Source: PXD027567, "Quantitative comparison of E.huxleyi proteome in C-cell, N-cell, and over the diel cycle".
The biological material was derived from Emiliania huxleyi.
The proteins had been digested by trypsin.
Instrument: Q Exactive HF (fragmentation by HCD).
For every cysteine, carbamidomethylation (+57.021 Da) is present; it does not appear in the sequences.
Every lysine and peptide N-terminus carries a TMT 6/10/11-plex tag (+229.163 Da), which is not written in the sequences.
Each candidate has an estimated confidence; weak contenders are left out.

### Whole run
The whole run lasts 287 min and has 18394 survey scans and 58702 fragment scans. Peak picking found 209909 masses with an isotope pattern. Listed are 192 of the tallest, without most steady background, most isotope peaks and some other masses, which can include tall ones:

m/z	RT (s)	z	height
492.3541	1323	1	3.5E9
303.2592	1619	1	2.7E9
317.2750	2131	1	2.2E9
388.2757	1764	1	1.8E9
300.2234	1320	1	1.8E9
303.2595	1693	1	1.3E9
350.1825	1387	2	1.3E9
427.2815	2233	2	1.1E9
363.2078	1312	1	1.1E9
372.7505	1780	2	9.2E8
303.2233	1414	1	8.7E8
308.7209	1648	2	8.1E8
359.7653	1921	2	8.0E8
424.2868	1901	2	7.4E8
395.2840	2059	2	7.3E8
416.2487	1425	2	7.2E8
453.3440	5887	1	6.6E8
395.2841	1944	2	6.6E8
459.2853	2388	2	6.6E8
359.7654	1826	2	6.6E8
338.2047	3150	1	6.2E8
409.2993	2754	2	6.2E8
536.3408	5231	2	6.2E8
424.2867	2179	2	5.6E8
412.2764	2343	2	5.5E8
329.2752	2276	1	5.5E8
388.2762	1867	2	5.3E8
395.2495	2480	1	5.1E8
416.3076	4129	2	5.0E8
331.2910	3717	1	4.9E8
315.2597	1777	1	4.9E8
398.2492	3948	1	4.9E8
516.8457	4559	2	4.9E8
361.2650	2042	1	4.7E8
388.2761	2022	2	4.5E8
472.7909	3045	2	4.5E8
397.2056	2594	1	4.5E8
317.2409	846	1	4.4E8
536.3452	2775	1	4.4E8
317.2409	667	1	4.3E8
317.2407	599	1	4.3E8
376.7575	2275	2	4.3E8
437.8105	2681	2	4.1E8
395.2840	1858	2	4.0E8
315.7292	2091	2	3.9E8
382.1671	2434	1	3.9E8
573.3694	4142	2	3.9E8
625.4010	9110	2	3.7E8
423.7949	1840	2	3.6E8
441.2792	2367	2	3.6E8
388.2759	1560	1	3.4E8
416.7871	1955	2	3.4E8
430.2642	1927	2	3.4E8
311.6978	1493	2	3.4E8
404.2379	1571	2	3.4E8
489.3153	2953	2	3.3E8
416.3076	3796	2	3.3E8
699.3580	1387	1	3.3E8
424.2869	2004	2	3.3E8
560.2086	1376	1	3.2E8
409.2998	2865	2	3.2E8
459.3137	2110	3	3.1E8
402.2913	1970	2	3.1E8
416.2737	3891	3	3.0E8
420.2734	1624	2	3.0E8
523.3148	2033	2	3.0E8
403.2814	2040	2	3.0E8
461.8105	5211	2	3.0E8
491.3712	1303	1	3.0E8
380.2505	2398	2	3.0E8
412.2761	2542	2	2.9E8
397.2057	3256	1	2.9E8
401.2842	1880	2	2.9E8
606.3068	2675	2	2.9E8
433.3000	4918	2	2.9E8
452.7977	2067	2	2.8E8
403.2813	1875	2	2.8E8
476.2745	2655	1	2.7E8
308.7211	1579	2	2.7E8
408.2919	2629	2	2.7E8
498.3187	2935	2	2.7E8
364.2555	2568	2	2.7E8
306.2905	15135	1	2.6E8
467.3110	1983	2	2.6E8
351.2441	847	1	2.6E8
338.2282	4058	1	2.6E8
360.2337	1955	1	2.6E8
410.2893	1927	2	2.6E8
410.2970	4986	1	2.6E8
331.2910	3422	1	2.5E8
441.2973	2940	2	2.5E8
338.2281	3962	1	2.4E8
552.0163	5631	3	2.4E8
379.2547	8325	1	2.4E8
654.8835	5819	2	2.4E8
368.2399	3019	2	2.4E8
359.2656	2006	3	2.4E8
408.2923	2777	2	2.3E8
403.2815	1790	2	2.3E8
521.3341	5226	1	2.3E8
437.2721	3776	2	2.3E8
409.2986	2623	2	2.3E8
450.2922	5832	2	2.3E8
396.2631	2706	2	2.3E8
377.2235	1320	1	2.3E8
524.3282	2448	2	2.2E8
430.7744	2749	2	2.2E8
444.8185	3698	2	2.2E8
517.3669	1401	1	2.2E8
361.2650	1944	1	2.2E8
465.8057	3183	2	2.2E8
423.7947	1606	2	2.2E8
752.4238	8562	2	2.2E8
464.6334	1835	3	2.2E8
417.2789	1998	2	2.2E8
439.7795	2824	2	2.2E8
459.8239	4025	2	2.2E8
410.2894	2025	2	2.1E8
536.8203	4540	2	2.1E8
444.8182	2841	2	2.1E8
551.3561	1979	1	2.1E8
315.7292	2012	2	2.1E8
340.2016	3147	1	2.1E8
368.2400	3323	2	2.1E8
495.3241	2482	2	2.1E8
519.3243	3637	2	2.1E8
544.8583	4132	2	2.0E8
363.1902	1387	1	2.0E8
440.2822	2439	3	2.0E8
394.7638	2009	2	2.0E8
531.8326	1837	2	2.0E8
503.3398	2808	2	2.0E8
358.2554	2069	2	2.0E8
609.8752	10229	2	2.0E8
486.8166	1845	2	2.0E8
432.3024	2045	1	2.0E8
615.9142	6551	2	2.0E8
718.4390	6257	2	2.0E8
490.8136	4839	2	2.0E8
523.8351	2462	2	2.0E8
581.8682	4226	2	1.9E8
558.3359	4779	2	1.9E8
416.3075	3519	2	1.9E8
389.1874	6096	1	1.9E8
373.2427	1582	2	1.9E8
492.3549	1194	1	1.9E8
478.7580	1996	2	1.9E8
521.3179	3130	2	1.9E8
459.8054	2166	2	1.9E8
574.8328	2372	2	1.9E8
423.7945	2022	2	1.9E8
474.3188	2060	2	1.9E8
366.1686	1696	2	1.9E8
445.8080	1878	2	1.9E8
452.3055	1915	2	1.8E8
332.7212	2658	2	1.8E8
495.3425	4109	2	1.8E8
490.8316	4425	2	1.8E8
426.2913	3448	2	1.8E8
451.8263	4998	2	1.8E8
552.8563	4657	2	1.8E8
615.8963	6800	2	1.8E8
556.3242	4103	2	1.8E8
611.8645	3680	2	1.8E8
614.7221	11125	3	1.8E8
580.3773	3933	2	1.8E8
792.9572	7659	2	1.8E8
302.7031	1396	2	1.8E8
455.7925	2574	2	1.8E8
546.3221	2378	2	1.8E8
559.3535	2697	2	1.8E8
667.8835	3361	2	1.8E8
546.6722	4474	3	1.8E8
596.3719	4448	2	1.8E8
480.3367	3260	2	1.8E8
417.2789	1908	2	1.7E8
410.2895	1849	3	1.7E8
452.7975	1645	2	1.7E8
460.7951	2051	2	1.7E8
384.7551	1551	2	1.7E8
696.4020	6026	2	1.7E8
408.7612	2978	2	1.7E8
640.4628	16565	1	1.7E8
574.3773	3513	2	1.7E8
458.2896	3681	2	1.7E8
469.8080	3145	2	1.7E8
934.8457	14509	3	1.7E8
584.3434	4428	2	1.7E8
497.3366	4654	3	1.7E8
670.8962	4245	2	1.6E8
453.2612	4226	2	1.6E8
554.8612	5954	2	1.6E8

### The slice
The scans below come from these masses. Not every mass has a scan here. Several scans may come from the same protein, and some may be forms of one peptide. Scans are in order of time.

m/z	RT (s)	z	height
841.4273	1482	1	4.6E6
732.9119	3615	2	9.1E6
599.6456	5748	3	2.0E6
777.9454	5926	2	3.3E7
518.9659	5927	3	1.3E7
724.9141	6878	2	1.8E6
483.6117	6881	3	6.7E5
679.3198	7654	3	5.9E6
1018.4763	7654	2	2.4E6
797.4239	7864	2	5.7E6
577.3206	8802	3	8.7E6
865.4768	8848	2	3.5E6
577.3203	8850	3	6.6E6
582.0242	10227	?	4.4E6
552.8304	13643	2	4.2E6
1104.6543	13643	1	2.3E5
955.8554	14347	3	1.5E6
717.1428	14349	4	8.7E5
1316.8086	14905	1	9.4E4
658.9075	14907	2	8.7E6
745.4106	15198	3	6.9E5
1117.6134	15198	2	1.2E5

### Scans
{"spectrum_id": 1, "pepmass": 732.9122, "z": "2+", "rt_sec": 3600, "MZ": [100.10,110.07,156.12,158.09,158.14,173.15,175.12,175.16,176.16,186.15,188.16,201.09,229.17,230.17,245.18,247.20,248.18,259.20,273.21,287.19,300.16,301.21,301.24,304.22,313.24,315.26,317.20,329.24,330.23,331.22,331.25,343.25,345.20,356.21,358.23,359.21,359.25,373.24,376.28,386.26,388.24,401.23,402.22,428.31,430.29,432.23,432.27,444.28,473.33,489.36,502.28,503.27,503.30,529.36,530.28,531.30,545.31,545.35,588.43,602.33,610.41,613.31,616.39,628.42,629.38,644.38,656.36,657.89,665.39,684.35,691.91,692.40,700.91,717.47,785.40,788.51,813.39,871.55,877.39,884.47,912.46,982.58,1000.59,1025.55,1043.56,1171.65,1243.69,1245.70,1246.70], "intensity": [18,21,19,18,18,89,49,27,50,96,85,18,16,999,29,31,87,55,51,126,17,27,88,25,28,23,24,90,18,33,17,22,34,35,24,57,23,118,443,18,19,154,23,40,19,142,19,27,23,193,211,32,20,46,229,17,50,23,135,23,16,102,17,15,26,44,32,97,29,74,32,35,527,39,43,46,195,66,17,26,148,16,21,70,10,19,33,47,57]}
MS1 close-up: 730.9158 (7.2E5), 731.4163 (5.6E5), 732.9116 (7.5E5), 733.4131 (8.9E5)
Marked peaks: 376.28 [y1 +K], 489.36 [y2 +L], 588.43 [y3 +V], 717.47 [y4 +E], 788.51 [y5 +A], 287.19 [b1 +G], 401.23 [b2 +N], 530.28 [b3 +E], 877.39 [b6 +M(ox)AE], 359.25 [y1-NH3], 871.55 [y6-CH4SO], 1000.59 [y7-CH4SO], 613.31 [b4-CH4SO], 684.35 [b5-CH4SO], 813.39 [b6-CH4SO], 912.46 [b7-CH4SO], 1025.55 [b8-CH4SO], 259.20 [a1], 373.24 [a2], 502.28 [a3], 700.91 [p-CH4SO^2], 300.16 [int. AEV], 230.17 [intact tag]
Ranked matches:
  GNEM(ox)AEVLK	almost certain, 99%
From: H(+)-transporting two-sector ATPase (ATPVA, R1FNW2)

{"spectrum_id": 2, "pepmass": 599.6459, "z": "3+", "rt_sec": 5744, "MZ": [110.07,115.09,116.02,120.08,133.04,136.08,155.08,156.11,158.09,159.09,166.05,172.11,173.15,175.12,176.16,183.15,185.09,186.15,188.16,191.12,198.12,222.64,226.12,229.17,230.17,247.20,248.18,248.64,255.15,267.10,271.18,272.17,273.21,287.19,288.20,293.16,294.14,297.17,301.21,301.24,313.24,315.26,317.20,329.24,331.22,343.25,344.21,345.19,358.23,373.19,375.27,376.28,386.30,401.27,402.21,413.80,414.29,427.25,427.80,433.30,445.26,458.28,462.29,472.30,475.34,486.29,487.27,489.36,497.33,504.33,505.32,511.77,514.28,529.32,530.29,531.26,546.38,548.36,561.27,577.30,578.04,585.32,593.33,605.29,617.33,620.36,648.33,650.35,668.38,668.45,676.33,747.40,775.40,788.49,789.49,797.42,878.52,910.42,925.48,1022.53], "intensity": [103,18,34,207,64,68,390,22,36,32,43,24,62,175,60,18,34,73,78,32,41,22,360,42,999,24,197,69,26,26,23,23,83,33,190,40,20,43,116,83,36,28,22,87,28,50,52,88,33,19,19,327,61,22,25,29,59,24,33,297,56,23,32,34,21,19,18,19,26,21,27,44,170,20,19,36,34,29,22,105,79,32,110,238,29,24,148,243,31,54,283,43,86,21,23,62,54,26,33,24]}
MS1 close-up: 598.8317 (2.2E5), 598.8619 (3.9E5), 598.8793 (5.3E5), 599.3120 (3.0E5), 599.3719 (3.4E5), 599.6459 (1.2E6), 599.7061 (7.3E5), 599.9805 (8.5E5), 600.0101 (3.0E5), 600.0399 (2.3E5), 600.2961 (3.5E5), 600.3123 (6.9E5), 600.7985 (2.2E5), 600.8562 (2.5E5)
Marked peaks: 376.28 [y1 +K], 433.30 [y2 +G], 593.33 [y3 +C], 297.17 [y3^2], 650.35 [y4 +G], 797.42 [y5 +F], 925.48 [y7 +GA], 1022.53 [y8 +P], 511.77 [y8^2], 287.19 [b1 +G], 344.21 [b2 +G], 445.26 [b3 +T], 605.29 [b4 +C], 676.33 [b5 +A], 775.40 [b6 +V], 427.25 [b3-H2O], 577.30 [a4], 648.33 [a5], 747.40 [a6], 226.12 [int. PGA], 373.19 [int. PGAF], 120.08 [imm(F)], 133.04 [imm(C(cam))], 230.17 [intact tag]
Ranked matches:
  GGTCAVPGAFGCGK	almost certain, 99%
From: H(+)-transporting two-sector ATPase (ATPVA, R1FNW2)

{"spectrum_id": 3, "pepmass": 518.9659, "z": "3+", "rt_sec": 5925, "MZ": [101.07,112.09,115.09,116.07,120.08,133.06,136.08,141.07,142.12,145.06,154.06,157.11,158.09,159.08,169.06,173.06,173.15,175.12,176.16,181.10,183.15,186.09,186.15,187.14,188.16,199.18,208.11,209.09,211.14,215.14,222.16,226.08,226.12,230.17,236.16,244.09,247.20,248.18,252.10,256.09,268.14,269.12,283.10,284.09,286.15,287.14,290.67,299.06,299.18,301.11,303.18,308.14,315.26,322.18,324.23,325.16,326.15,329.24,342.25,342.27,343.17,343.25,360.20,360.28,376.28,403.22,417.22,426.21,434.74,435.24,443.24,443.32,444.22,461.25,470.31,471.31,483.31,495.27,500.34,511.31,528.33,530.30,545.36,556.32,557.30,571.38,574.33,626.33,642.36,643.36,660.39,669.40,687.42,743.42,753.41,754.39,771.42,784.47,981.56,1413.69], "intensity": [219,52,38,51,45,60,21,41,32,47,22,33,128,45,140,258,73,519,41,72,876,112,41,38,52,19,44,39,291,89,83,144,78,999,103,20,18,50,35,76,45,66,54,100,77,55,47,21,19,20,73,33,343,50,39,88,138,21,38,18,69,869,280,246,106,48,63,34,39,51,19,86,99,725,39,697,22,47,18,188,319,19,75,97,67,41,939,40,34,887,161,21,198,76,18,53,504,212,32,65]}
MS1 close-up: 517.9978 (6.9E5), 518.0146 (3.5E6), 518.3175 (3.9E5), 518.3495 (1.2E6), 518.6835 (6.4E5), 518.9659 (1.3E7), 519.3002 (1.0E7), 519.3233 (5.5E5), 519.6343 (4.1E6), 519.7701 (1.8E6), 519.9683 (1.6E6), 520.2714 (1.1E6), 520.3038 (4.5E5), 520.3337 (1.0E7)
Marked peaks: 175.12 [y1 +R], 303.18 [y2 +Q], 360.20 [y3 +G], 461.25 [y4 +T], 574.33 [y5 +L], 687.42 [y6 +L], 784.47 [y7 +P], 343.25 [b1 +L], 471.31 [b2 +Q], 528.33 [b3 +G], 643.36 [b4 +D], 771.42 [b5 +Q], 981.56 [b7 +PL], 157.11 [y1-H2O], 158.09 [y1-NH3], 286.15 [y2-NH3], 343.17 [y3-NH3], 443.24 [y4-H2O], 444.22 [y4-NH3], 556.32 [y5-H2O], 557.30 [y5-NH3], 669.40 [y6-H2O], 511.31 [b3-NH3], 626.33 [b4-NH3], 753.41 [b5-H2O], 754.39 [b5-NH3], 315.26 [a1], 443.32 [a2], 500.34 [a3], 743.42 [a5], 141.07 [int. TG-H2O], 145.06 [int. GD-CO], 159.08 [int. TG], 173.06 [int. GD], 183.15 [int. PL-CO], 186.09 [int. QG], 187.14 [int. LT-CO], 211.14 [int. PL], 215.14 [int. LT], 226.12 [int. QP], 244.09 [int. DQ], 269.12 [int. TGQ-H2O], 287.14 [int. TGQ], 301.11 [int. QGD], 324.23 [int. PLL], 101.07 [imm(Q)], 112.09 [imm(R-NH3)], 230.17 [intact tag]
Ranked matches:
  LQGDQPLLTGQR	almost certain, 99%
From: H(+)-transporting two-sector ATPase (ATPVA, R1FNW2)

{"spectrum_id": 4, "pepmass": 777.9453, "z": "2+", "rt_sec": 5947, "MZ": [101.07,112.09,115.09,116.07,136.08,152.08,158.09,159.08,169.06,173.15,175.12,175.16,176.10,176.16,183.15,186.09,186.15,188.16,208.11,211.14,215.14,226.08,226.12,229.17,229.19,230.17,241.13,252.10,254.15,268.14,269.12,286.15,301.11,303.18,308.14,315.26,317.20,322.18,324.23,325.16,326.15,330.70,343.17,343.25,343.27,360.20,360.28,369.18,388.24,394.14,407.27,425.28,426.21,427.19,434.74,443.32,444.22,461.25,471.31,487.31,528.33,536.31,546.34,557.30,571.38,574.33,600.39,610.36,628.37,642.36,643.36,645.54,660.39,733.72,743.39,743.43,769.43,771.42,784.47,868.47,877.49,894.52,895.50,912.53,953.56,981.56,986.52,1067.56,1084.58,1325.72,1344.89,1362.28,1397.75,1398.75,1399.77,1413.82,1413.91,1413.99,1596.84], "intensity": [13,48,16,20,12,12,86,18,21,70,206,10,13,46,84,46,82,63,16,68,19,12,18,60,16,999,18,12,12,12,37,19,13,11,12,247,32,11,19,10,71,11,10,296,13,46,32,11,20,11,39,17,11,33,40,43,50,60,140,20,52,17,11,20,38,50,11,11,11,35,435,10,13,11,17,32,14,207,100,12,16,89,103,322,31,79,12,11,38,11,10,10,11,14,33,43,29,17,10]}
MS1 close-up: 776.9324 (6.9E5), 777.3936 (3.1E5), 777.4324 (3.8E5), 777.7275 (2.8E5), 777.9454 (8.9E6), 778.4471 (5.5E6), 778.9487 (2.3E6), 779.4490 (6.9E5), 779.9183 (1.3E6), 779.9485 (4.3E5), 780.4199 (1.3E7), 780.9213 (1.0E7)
Same neutral mass as scan 3, in a different charge state and at about the same time. Shared peaks include that scan's b5, b7, y1, y2, y3, y4, y5 and y7.
Marked peaks: 175.12 [y1 +R], 303.18 [y2 +Q], 360.20 [y3 +G], 461.25 [y4 +T], 574.33 [y5 +L], 784.47 [y7 +PL], 912.53 [y8 +Q], 1084.58 [y10 +GD], 343.25 [b1 +L], 471.31 [b2 +Q], 528.33 [b3 +G], 643.36 [b4 +D], 771.42 [b5 +Q], 868.47 [b6 +P], 981.56 [b7 +L], 158.09 [y1-NH3], 286.15 [y2-NH3], 343.17 [y3-NH3], 444.22 [y4-NH3], 557.30 [y5-NH3], 894.52 [y8-H2O], 895.50 [y8-NH3], 1067.56 [y10-NH3], 315.26 [a1], 443.32 [a2], 743.43 [a5], 953.56 [a7], 769.43 [p-NH3^2], 159.08 [int. TG], 183.15 [int. PL-CO], 186.09 [int. QG], 211.14 [int. PL], 215.14 [int. LT], 226.12 [int. QP], 301.11 [int. QGD], 324.23 [int. PLL], 425.28 [int. PLLT], 610.36 [int. PLLTGQ], 101.07 [imm(Q)], 112.09 [imm(R-NH3)], 230.17 [intact tag]
Ranked matches:
  LQGDQPLLTGQR	almost certain, 99%
From: H(+)-transporting two-sector ATPase (ATPVA, R1FNW2)

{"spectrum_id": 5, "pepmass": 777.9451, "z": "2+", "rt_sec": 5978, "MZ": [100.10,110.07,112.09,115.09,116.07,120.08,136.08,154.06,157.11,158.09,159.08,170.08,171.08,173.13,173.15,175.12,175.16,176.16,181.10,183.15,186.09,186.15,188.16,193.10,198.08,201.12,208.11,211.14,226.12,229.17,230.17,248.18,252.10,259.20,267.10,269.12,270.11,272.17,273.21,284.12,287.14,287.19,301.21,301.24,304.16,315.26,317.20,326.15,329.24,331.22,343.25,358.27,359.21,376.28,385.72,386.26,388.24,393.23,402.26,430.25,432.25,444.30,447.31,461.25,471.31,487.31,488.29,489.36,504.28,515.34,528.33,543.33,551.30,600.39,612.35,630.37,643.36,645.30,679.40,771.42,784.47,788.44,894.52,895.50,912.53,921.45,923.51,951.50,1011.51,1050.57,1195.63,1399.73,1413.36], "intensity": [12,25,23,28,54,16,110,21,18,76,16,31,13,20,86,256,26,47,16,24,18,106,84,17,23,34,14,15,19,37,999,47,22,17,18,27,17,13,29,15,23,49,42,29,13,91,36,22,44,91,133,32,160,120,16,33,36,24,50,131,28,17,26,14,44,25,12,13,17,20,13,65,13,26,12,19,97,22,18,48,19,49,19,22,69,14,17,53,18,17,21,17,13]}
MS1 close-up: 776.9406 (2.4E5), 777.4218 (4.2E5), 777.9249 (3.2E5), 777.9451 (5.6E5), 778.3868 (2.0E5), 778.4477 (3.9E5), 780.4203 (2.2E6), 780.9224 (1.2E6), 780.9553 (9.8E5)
The same neutral mass as scan 3, in a different charge state. The peaks in common include scan 3's b1, b2, b3, b4, b5, y1, y4 and y7.
Marked peaks: 175.12 [y1 +R], 461.25 [y4 +TGQ], 784.47 [y7 +PLL], 912.53 [y8 +Q], 343.25 [b1 +L], 471.31 [b2 +Q], 528.33 [b3 +G], 643.36 [b4 +D], 771.42 [b5 +Q], 157.11 [y1-H2O], 158.09 [y1-NH3], 894.52 [y8-H2O], 895.50 [y8-NH3], 315.26 [a1], 269.12 [int. TGQ-H2O], 287.14 [int. TGQ], 112.09 [imm(R-NH3)], 230.17 [intact tag]
Ranked matches:
  LQGDQPLLTGQR	almost certain, 99%
From: H(+)-transporting two-sector ATPase (ATPVA, R1FNW2)

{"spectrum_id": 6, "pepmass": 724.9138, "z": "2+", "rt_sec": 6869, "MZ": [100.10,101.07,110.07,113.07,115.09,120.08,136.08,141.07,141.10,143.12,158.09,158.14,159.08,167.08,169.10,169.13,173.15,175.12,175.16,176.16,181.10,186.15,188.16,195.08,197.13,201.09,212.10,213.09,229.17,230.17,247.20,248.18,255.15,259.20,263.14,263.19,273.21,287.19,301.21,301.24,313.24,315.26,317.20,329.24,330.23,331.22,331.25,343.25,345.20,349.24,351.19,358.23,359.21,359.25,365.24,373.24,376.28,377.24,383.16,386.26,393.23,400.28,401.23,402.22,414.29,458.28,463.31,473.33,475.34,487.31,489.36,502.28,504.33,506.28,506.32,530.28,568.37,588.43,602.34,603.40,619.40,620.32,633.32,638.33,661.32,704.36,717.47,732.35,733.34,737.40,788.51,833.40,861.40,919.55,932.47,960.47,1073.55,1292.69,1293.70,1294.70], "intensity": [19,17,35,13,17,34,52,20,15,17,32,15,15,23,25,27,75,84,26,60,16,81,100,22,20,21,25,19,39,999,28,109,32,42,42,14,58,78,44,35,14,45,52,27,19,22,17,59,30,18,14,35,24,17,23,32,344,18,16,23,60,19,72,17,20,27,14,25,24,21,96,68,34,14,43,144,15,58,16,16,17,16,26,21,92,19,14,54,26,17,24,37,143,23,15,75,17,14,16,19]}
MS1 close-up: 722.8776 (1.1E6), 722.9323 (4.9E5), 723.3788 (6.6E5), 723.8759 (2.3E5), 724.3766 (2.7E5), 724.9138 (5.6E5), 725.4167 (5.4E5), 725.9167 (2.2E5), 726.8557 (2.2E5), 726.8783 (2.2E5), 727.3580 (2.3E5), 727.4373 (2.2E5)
Relative to scan 1, the neutral mass is about 16.00 Da lighter. Shared peaks include scan 1's b1, b2, b3, y1, y2, y3, y4 and y5. Shifted by that mass: that scan's b6 to 861.40.
Marked peaks: 376.28 [y1 +K], 489.36 [y2 +L], 588.43 [y3 +V], 717.47 [y4 +E], 788.51 [y5 +A], 919.55 [y6 +M], 287.19 [b1 +G], 401.23 [b2 +N], 530.28 [b3 +E], 661.32 [b4 +M], 732.35 [b5 +A], 861.40 [b6 +E], 960.47 [b7 +V], 1073.55 [b8 +L], 359.25 [y1-NH3], 259.20 [a1], 373.24 [a2], 502.28 [a3], 633.32 [a4], 704.36 [a5], 833.40 [a6], 932.47 [a7], 230.17 [intact tag]
Ranked matches:
  GNEMAEVLK	almost certain, 99%
From: H(+)-transporting two-sector ATPase (ATPVA, R1FNW2)

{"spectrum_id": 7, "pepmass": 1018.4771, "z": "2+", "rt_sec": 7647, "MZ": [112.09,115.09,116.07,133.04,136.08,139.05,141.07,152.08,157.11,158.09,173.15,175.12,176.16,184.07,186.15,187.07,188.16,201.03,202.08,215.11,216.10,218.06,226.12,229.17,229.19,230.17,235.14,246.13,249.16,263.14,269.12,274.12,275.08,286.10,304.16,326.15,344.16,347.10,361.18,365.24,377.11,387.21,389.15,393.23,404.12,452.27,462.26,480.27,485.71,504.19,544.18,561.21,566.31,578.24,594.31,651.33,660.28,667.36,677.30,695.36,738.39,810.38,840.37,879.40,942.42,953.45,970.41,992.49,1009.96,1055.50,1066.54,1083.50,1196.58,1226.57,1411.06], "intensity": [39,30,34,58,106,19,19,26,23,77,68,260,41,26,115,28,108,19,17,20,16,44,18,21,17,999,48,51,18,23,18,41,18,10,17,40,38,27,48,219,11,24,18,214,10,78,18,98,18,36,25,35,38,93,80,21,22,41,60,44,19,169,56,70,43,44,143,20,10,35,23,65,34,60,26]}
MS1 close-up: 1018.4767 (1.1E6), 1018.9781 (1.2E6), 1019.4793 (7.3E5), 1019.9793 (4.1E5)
Marked peaks: 175.12 [y1 +R], 304.16 [y2 +E], 361.18 [y3 +G], 578.24 [y5 +GC], 677.30 [y6 +V], 840.37 [y7 +Y], 953.45 [y8 +I], 1066.54 [y9 +I], 1226.57 [y10 +C], 393.23 [b1 +Y], 480.27 [b2 +S], 594.31 [b3 +N], 695.36 [b4 +T], 810.38 [b5 +D], 970.41 [b6 +C], 1083.50 [b7 +I], 1196.58 [b8 +I], 157.11 [y1-H2O], 158.09 [y1-NH3], 344.16 [y3-NH3], 504.19 [y4-NH3], 561.21 [y5-NH3], 660.28 [y6-NH3], 462.26 [b2-H2O], 365.24 [a1], 452.27 [a2], 566.31 [a3], 667.36 [a4], 942.42 [a6], 1055.50 [a7], 1009.96 [p-NH3^2], 184.07 [int. SN-H2O], 187.07 [int. GE], 202.08 [int. SN], 216.10 [int. NT], 218.06 [int. GC], 235.14 [int. YV-CO], 246.13 [int. CI-CO], 263.14 [int. YV], 274.12 [int. CI], 275.08 [int. GCG], 347.10 [int. CGE], 377.11 [int. TDC], 387.21 [int. CII], 389.15 [int. DCI], 404.12 [int. GCGE], 112.09 [imm(R-NH3)], 133.04 [imm(C(cam))], 136.08 [imm(Y)], 230.17 [intact tag]
Ranked matches:
  YSNTDCIIYVGCGER	almost certain, 99%
From: H(+)-transporting two-sector ATPase (ATPVA, R1FNW2)

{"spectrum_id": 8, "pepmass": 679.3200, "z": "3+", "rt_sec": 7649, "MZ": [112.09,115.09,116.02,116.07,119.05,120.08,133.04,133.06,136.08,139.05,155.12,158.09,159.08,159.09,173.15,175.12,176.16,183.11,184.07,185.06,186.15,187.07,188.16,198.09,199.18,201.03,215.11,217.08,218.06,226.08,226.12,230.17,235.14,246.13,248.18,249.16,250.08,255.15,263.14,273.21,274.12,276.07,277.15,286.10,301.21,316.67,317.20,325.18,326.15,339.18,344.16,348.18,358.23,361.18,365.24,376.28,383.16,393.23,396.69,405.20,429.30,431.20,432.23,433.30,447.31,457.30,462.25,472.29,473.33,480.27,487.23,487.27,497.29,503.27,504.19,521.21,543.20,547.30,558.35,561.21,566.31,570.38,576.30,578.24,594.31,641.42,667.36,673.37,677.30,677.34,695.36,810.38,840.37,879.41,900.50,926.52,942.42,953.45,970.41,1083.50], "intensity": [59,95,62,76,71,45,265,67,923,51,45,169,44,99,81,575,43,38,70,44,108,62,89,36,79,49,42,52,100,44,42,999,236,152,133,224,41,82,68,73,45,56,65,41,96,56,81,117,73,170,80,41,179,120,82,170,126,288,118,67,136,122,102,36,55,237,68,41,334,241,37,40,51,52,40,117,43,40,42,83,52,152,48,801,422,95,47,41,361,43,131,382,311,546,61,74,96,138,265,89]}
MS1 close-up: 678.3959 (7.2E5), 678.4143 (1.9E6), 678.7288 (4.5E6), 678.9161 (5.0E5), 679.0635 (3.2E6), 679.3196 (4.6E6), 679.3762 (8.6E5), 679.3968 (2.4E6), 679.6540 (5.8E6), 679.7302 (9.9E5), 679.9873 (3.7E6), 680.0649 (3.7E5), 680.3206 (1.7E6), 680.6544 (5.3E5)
The same neutral mass as scan 7, at another charge and at about the same time. The peaks in common include scan 7's b6, b7, y1, y3, y5, y6, y7 and y8.
Marked peaks: 175.12 [y1 +R], 361.18 [y3 +GE], 521.21 [y4 +C], 578.24 [y5 +G], 677.30 [y6 +V], 840.37 [y7 +Y], 953.45 [y8 +I], 393.23 [b1 +Y], 480.27 [b2 +S], 594.31 [b3 +N], 695.36 [b4 +T], 810.38 [b5 +D], 970.41 [b6 +C], 1083.50 [b7 +I], 158.09 [y1-NH3], 344.16 [y3-NH3], 504.19 [y4-NH3], 561.21 [y5-NH3], 462.25 [b2-H2O], 576.30 [b3-H2O], 677.34 [b4-H2O], 365.24 [a1], 566.31 [a3], 667.36 [a4], 942.42 [a6], 159.08 [int. GE-CO], 187.07 [int. GE], 217.08 [int. TD], 218.06 [int. GC], 235.14 [int. YV-CO], 246.13 [int. CI-CO], 249.16 [int. IY-CO], 263.14 [int. YV], 274.12 [int. CI], 276.07 [int. DC], 277.15 [int. IY], 112.09 [imm(R-NH3)], 133.04 [imm(C(cam))], 136.08 [imm(Y)], 230.17 [intact tag]
Ranked matches:
  YSNTDCIIYVGCGER	almost certain, 99%
From: H(+)-transporting two-sector ATPase (ATPVA, R1FNW2)

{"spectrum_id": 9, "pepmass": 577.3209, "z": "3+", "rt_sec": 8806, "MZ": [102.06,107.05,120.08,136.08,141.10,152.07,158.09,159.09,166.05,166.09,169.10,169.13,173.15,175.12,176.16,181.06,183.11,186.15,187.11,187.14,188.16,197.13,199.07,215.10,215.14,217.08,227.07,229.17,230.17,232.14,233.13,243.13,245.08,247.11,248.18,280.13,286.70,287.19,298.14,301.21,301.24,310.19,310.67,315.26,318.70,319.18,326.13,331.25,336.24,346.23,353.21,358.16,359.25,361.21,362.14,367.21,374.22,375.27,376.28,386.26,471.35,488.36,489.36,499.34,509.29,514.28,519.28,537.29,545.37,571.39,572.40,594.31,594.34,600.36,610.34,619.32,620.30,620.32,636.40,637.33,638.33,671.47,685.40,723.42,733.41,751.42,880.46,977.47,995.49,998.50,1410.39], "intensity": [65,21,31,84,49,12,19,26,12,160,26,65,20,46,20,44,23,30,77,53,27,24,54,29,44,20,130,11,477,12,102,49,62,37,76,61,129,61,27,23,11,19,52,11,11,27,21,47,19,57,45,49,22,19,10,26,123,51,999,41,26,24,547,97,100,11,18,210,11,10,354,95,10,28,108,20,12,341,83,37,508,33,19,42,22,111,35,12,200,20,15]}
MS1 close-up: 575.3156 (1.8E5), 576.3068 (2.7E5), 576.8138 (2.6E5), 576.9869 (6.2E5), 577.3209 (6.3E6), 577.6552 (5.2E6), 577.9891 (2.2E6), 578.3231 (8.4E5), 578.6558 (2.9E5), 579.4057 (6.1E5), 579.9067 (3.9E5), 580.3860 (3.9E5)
Marked peaks: 376.28 [y1 +K], 489.36 [y2 +I], 636.40 [y3 +M(ox)], 318.70 [y3^2], 287.19 [b1 +G], 374.22 [b2 +S], 537.29 [b3 +Y], 638.33 [b4 +T], 751.42 [b5 +I], 880.46 [b6 +E], 995.49 [b7 +D], 359.25 [y1-NH3], 471.35 [y2-H2O], 572.40 [y3-CH4SO], 286.70 [y3-CH4SO^2], 310.19 [y3-NH3^2], 671.47 [y4-CH4SO], 519.28 [b3-H2O], 620.32 [b4-H2O], 733.41 [b5-H2O], 977.47 [b7-H2O], 346.23 [a2], 509.29 [a3], 610.34 [a4], 723.42 [a5], 187.11 [int. DV-CO], 187.14 [int. TI-CO], 197.13 [int. TI-H2O], 215.10 [int. DV], 215.14 [int. TI], 217.08 [int. ED-CO], 227.07 [int. ED-H2O], 243.13 [int. IE], 245.08 [int. ED], 247.11 [int. VM(ox)], 358.16 [int. IED], 362.14 [int. DVM(ox)], 102.06 [imm(E)], 136.08 [imm(Y)], 230.17 [intact tag]
Ranked matches:
  GSYTIEDVM(ox)IK	almost certain, 99%
From: H(+)-transporting two-sector ATPase (ATPVA, R1FNW2)

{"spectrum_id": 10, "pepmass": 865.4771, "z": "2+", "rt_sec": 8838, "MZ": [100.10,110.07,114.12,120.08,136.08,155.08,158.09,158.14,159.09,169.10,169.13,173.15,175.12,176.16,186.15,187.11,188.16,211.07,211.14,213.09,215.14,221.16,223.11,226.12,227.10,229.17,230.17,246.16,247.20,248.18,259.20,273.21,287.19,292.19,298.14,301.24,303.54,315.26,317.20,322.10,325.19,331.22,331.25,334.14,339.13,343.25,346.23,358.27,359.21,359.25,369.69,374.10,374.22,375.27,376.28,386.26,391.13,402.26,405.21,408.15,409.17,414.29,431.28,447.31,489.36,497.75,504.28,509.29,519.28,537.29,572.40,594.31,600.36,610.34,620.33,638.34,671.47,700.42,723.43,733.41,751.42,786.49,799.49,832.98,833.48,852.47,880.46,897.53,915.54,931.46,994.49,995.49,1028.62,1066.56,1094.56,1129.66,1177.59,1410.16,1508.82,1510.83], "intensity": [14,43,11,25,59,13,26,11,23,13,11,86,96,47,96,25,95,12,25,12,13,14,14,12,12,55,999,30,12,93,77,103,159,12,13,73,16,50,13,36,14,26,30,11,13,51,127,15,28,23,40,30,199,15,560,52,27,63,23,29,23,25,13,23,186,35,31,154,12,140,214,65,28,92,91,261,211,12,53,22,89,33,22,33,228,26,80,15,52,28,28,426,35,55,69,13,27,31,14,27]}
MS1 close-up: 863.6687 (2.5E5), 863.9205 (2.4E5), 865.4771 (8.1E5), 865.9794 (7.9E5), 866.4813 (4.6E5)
Same neutral mass as scan 9, at another charge. Recurring here: scan 9's b2, b3, b4, b5, b6, b7, y1 and y2.
Marked peaks: 376.28 [y1 +K], 489.36 [y2 +I], 287.19 [b1 +G], 374.22 [b2 +S], 537.29 [b3 +Y], 638.34 [b4 +T], 751.42 [b5 +I], 880.46 [b6 +E], 995.49 [b7 +D], 1094.56 [b8 +V], 358.27 [y1-H2O], 359.25 [y1-NH3], 572.40 [y3-CH4SO], 671.47 [y4-CH4SO], 786.49 [y5-CH4SO], 915.54 [y6-CH4SO], 1028.62 [y7-CH4SO], 1129.66 [y8-CH4SO], 519.28 [b3-H2O], 620.33 [b4-H2O], 733.41 [b5-H2O], 1177.59 [b9-CH4SO], 259.20 [a1], 346.23 [a2], 509.29 [a3], 610.34 [a4], 723.43 [a5], 852.47 [a6], 1066.56 [a8], 833.48 [p-CH4SO^2], 215.14 [int. TI], 136.08 [imm(Y)], 230.17 [intact tag]
Ranked matches:
  GSYTIEDVM(ox)IK	almost certain, 99%
From: H(+)-transporting two-sector ATPase (ATPVA, R1FNW2)

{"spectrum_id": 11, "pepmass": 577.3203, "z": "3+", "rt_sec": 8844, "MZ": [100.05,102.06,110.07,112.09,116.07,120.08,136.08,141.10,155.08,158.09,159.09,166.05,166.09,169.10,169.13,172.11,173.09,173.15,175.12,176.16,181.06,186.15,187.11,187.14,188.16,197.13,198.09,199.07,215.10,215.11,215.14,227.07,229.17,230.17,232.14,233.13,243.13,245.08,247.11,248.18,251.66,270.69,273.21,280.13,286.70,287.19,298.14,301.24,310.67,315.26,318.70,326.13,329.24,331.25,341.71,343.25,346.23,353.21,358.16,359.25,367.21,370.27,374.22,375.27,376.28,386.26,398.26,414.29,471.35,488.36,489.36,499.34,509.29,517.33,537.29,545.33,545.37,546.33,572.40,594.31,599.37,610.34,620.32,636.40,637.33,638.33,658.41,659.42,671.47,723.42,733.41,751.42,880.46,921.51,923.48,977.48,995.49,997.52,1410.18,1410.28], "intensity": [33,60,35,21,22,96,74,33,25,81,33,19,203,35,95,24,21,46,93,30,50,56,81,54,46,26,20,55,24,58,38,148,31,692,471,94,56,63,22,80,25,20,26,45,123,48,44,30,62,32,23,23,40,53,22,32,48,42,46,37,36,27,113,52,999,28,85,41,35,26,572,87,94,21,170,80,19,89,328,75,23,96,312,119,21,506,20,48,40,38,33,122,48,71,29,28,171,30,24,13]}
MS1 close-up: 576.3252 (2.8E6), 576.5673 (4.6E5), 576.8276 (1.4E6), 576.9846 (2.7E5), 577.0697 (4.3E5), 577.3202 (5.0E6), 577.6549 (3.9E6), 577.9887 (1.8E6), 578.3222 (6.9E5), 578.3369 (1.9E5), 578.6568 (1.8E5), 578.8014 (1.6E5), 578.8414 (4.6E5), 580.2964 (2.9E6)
Same neutral mass as scan 10, at another charge and at about the same time. The peaks in common include scan 10's b2, b3, b4, b5, b6, b7, y1 and y2.
Marked peaks: 376.28 [y1 +K], 489.36 [y2 +I], 636.40 [y3 +M(ox)], 318.70 [y3^2], 287.19 [b1 +G], 374.22 [b2 +S], 537.29 [b3 +Y], 638.33 [b4 +T], 751.42 [b5 +I], 880.46 [b6 +E], 995.49 [b7 +D], 359.25 [y1-NH3], 471.35 [y2-H2O], 572.40 [y3-CH4SO], 286.70 [y3-CH4SO^2], 671.47 [y4-CH4SO], 620.32 [b4-H2O], 733.41 [b5-H2O], 977.48 [b7-H2O], 346.23 [a2], 509.29 [a3], 610.34 [a4], 723.42 [a5], 358.16 [int. IED], 102.06 [imm(E)], 136.08 [imm(Y)], 230.17 [intact tag]
Ranked matches:
  GSYTIEDVM(ox)IK	almost certain, 99%
From: H(+)-transporting two-sector ATPase (ATPVA, R1FNW2)

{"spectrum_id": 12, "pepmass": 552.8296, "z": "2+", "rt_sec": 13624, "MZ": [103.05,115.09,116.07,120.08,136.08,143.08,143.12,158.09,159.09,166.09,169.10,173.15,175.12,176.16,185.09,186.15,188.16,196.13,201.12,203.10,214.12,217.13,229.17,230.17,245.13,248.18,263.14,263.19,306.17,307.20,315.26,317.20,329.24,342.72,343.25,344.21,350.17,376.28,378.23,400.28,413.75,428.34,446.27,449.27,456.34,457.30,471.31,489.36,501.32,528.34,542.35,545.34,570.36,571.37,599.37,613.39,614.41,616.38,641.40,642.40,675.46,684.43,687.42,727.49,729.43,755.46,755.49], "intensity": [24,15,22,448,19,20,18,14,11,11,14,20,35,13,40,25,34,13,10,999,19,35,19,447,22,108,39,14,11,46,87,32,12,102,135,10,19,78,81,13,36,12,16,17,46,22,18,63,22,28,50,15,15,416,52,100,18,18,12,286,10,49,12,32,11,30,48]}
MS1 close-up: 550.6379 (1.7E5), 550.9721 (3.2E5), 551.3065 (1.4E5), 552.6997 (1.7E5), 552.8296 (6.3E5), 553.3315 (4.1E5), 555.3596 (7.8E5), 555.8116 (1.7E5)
Marked peaks: 203.10 [y2 +PS], 350.17 [y3 +F], 343.25 [b1 +I], 456.34 [b2 +I], 571.37 [b3 +D], 642.40 [b4 +A], 755.49 [b5 +L], 185.09 [y2-H2O], 315.26 [a1], 428.34 [a2], 614.41 [a4], 727.49 [a5], 217.13 [int. FP-CO], 245.13 [int. FP], 120.08 [imm(F)], 230.17 [intact tag]
Ranked matches:
  IIDALFPS	almost certain, 98%
From: H(+)-transporting two-sector ATPase (ATPVA, R1FNW2)

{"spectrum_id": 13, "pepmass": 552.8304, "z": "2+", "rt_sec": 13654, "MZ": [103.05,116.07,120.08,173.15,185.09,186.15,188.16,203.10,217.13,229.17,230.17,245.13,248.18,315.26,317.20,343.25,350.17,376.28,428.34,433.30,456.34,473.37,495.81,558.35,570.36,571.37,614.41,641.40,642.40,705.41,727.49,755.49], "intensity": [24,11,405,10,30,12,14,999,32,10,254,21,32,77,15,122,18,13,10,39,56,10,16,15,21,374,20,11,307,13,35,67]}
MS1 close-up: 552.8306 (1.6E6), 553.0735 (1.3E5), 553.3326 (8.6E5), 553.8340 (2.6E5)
Same precursor as scan 12. Recurring here: scan 12's b1, b2, b3, b4, b5, y2 and y3.
Marked peaks: 203.10 [y2 +PS], 350.17 [y3 +F], 343.25 [b1 +I], 456.34 [b2 +I], 571.37 [b3 +D], 642.40 [b4 +A], 755.49 [b5 +L], 185.09 [y2-H2O], 315.26 [a1], 428.34 [a2], 614.41 [a4], 727.49 [a5], 217.13 [int. FP-CO], 245.13 [int. FP], 120.08 [imm(F)], 230.17 [intact tag]
Ranked matches:
  IIDALFPS	almost certain, 99%
From: H(+)-transporting two-sector ATPase (ATPVA, R1FNW2)

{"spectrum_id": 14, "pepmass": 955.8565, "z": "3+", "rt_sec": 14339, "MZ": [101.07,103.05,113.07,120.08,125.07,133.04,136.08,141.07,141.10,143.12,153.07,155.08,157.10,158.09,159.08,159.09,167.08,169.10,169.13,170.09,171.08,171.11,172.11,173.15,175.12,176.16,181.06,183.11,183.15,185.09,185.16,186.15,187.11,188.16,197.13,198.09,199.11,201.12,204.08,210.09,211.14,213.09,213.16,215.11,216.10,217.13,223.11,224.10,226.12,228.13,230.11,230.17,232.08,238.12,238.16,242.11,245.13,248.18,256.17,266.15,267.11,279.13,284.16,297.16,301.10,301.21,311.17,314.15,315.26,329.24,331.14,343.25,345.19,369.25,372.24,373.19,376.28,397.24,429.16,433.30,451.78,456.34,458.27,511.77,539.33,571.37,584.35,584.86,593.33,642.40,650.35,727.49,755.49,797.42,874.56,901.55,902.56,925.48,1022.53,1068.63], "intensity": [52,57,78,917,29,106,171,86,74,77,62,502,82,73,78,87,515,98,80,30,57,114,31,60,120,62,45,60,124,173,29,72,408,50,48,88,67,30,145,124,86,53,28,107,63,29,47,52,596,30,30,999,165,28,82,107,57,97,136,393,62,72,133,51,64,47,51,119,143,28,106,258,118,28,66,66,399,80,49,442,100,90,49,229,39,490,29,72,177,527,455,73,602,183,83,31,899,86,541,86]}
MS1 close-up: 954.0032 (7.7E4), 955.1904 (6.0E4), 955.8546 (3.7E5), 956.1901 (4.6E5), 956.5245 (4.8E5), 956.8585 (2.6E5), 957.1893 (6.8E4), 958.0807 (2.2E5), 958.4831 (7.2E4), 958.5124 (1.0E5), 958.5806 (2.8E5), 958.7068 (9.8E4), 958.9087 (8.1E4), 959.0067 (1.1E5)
Relative to scan 2, this peptide measures about 1068.63 Da heavier. The peaks in common include that scan's y1, y2, y3, y4, y5, y7, y8 and y8^2.
Marked peaks: 376.28 [y1 +K], 433.30 [y2 +G], 593.33 [y3 +C], 650.35 [y4 +G], 797.42 [y5 +F], 925.48 [y7 +GA], 1022.53 [y8 +P], 511.77 [y8^2], 343.25 [b1 +I], 456.34 [b2 +I], 571.37 [b3 +D], 642.40 [b4 +A], 755.49 [b5 +L], 902.56 [b6 +F], 1068.63 [b8-H2O], 315.26 [a1], 727.49 [a5], 874.56 [a6], 141.07 [int. GT-H2O], 143.12 [int. LG-CO], 155.08 [int. PG], 157.10 [int. PS-CO], 159.08 [int. GT], 167.08 [int. PS-H2O], 169.10 [int. SV-H2O], 169.13 [int. VP-CO], 171.11 [int. LG], 185.09 [int. PS], 185.16 [int. VL-CO], 187.11 [int. SV], 197.13 [int. VP], 198.09 [int. GGT-H2O], 204.08 [int. CA-CO], 213.16 [int. VL], 216.10 [int. GGT], 217.13 [int. FP-CO], 226.12 [int. PGA], 228.13 [int. LGG], 232.08 [int. CA], 245.13 [int. FP], 266.15 [int. PSV-H2O], 284.16 [int. PSV], 331.14 [int. CAV], 373.19 [int. PGAF], 397.24 [int. PSVL], 120.08 [imm(F)], 133.04 [imm(C(cam))], 230.17 [intact tag]
Ranked matches:
  IIDALFPSVLGGTCAVPGAFGCGK	almost certain, 99%
From: H(+)-transporting two-sector ATPase (ATPVA, R1FNW2)

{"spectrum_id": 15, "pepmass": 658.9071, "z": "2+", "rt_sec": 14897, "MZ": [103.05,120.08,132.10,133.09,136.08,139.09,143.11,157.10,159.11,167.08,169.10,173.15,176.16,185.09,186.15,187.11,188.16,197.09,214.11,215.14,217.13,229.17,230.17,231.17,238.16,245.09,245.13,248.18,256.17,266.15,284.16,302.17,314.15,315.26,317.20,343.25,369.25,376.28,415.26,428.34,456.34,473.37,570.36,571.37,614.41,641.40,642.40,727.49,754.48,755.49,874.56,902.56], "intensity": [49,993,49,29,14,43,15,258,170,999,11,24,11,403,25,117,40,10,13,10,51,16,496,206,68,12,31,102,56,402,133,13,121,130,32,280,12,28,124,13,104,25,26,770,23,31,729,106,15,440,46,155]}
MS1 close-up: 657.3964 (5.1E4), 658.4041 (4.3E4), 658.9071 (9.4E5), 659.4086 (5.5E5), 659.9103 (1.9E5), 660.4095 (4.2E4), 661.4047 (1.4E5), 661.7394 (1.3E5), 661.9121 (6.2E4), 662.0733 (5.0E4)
Compared with scan 13, the neutral mass is about 212.15 Da heavier. The peaks in common include scan 13's b1, b2, b3, b4 and b5. Shifted by that mass: that scan's y2 to 415.26 (y4 here).
Marked peaks: 132.10 [y1 +L], 231.17 [y2 +V], 415.26 [y4 +PS], 343.25 [b1 +I], 456.34 [b2 +I], 571.37 [b3 +D], 642.40 [b4 +A], 755.49 [b5 +L], 902.56 [b6 +F], 315.26 [a1], 428.34 [a2], 614.41 [a4], 727.49 [a5], 874.56 [a6], 157.10 [int. PS-CO], 159.11 [int. SV-CO], 167.08 [int. PS-H2O], 169.10 [int. SV-H2O], 185.09 [int. PS], 187.11 [int. SV], 217.13 [int. FP-CO], 245.13 [int. FP], 266.15 [int. PSV-H2O], 284.16 [int. PSV], 120.08 [imm(F)], 230.17 [intact tag]
Ranked matches:
  IIDALFPSVL	almost certain, 99%
From: H(+)-transporting two-sector ATPase (ATPVA, R1FNW2)

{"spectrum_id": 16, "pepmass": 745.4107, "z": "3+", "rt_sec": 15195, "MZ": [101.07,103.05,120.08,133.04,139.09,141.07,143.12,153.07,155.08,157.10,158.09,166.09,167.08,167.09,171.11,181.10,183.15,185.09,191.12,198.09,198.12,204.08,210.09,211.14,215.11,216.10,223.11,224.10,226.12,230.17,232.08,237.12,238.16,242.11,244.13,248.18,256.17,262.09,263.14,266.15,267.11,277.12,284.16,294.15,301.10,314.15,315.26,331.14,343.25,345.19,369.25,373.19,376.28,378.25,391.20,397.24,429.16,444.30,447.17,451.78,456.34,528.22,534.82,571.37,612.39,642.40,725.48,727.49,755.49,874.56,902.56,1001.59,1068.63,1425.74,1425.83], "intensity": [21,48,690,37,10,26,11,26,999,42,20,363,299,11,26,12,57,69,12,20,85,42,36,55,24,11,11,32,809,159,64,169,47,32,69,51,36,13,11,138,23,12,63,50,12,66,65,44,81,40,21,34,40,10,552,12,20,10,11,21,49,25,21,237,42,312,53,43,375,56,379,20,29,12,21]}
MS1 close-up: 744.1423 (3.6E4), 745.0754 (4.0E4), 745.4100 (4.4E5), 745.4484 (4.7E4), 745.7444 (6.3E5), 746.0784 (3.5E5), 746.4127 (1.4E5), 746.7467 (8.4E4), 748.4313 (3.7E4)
Compared with scan 14, the neutral mass is about 631.34 Da lighter. Recurring here: that scan's b1, b2, b3, b4, b5 and b6. Shifted by that mass: that scan's y5 to 166.09 (y1 here), y7 to 294.15 (y3 here), y8 to 391.20 (y4 here).
Marked peaks: 166.09 [y1 +F], 237.12 [y2 +A], 294.15 [y3 +G], 391.20 [y4 +P], 343.25 [b1 +I], 456.34 [b2 +I], 571.37 [b3 +D], 642.40 [b4 +A], 755.49 [b5 +L], 902.56 [b6 +F], 373.19 [y4-H2O], 1068.63 [b8-H2O], 315.26 [a1], 727.49 [a5], 874.56 [a6], 143.12 [int. LG-CO], 155.08 [int. PG], 157.10 [int. PS-CO], 167.08 [int. PS-H2O], 171.11 [int. LG], 185.09 [int. PS], 198.09 [int. GGT-H2O], 204.08 [int. CA-CO], 216.10 [int. GGT], 226.12 [int. PGA], 232.08 [int. CA], 262.09 [int. TC], 266.15 [int. PSV-H2O], 284.16 [int. PSV], 331.14 [int. CAV], 397.24 [int. PSVL], 120.08 [imm(F)], 133.04 [imm(C(cam))], 230.17 [intact tag]
Ranked matches:
  IIDALFPSVLGGTCAVPGAF	almost certain, 99%
From: H(+)-transporting two-sector ATPase (ATPVA, R1FNW2)

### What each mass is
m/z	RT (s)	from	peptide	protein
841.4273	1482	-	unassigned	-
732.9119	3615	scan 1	GNEM(ox)AEVLK	ATPVA
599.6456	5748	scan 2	GGTCAVPGAFGCGK	ATPVA
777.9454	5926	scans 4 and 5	LQGDQPLLTGQR	ATPVA
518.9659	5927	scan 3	LQGDQPLLTGQR	ATPVA
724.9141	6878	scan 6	GNEMAEVLK	ATPVA
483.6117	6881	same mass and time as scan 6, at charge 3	GNEMAEVLK	ATPVA
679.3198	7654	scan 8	YSNTDCIIYVGCGER	ATPVA
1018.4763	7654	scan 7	YSNTDCIIYVGCGER	ATPVA
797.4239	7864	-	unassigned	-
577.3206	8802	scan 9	GSYTIEDVM(ox)IK	ATPVA
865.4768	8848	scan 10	GSYTIEDVM(ox)IK	ATPVA
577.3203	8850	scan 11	GSYTIEDVM(ox)IK	ATPVA
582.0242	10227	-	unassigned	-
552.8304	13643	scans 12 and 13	IIDALFPS	ATPVA
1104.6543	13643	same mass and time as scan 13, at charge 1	IIDALFPS	ATPVA
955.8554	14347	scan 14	IIDALFPSVLGGTCAVPGAFGCGK	ATPVA
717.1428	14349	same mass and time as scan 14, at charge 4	IIDALFPSVLGGTCAVPGAFGCGK	ATPVA
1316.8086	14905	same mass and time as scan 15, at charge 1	IIDALFPSVL	ATPVA
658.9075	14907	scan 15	IIDALFPSVL	ATPVA
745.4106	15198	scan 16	IIDALFPSVLGGTCAVPGAF	ATPVA
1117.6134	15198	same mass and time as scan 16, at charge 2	IIDALFPSVLGGTCAVPGAF	ATPVA

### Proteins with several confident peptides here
- Scans 1, 2, 3, 4, 5, 6, 7, 8, 9, 10, 11, 12, 13, 14, 15 and 16: 9 peptides of H(+)-transporting two-sector ATPase (ATPVA, R1FNW2). These scans cover residues 172-182, 210-245 and 255-278 of its 604 residues.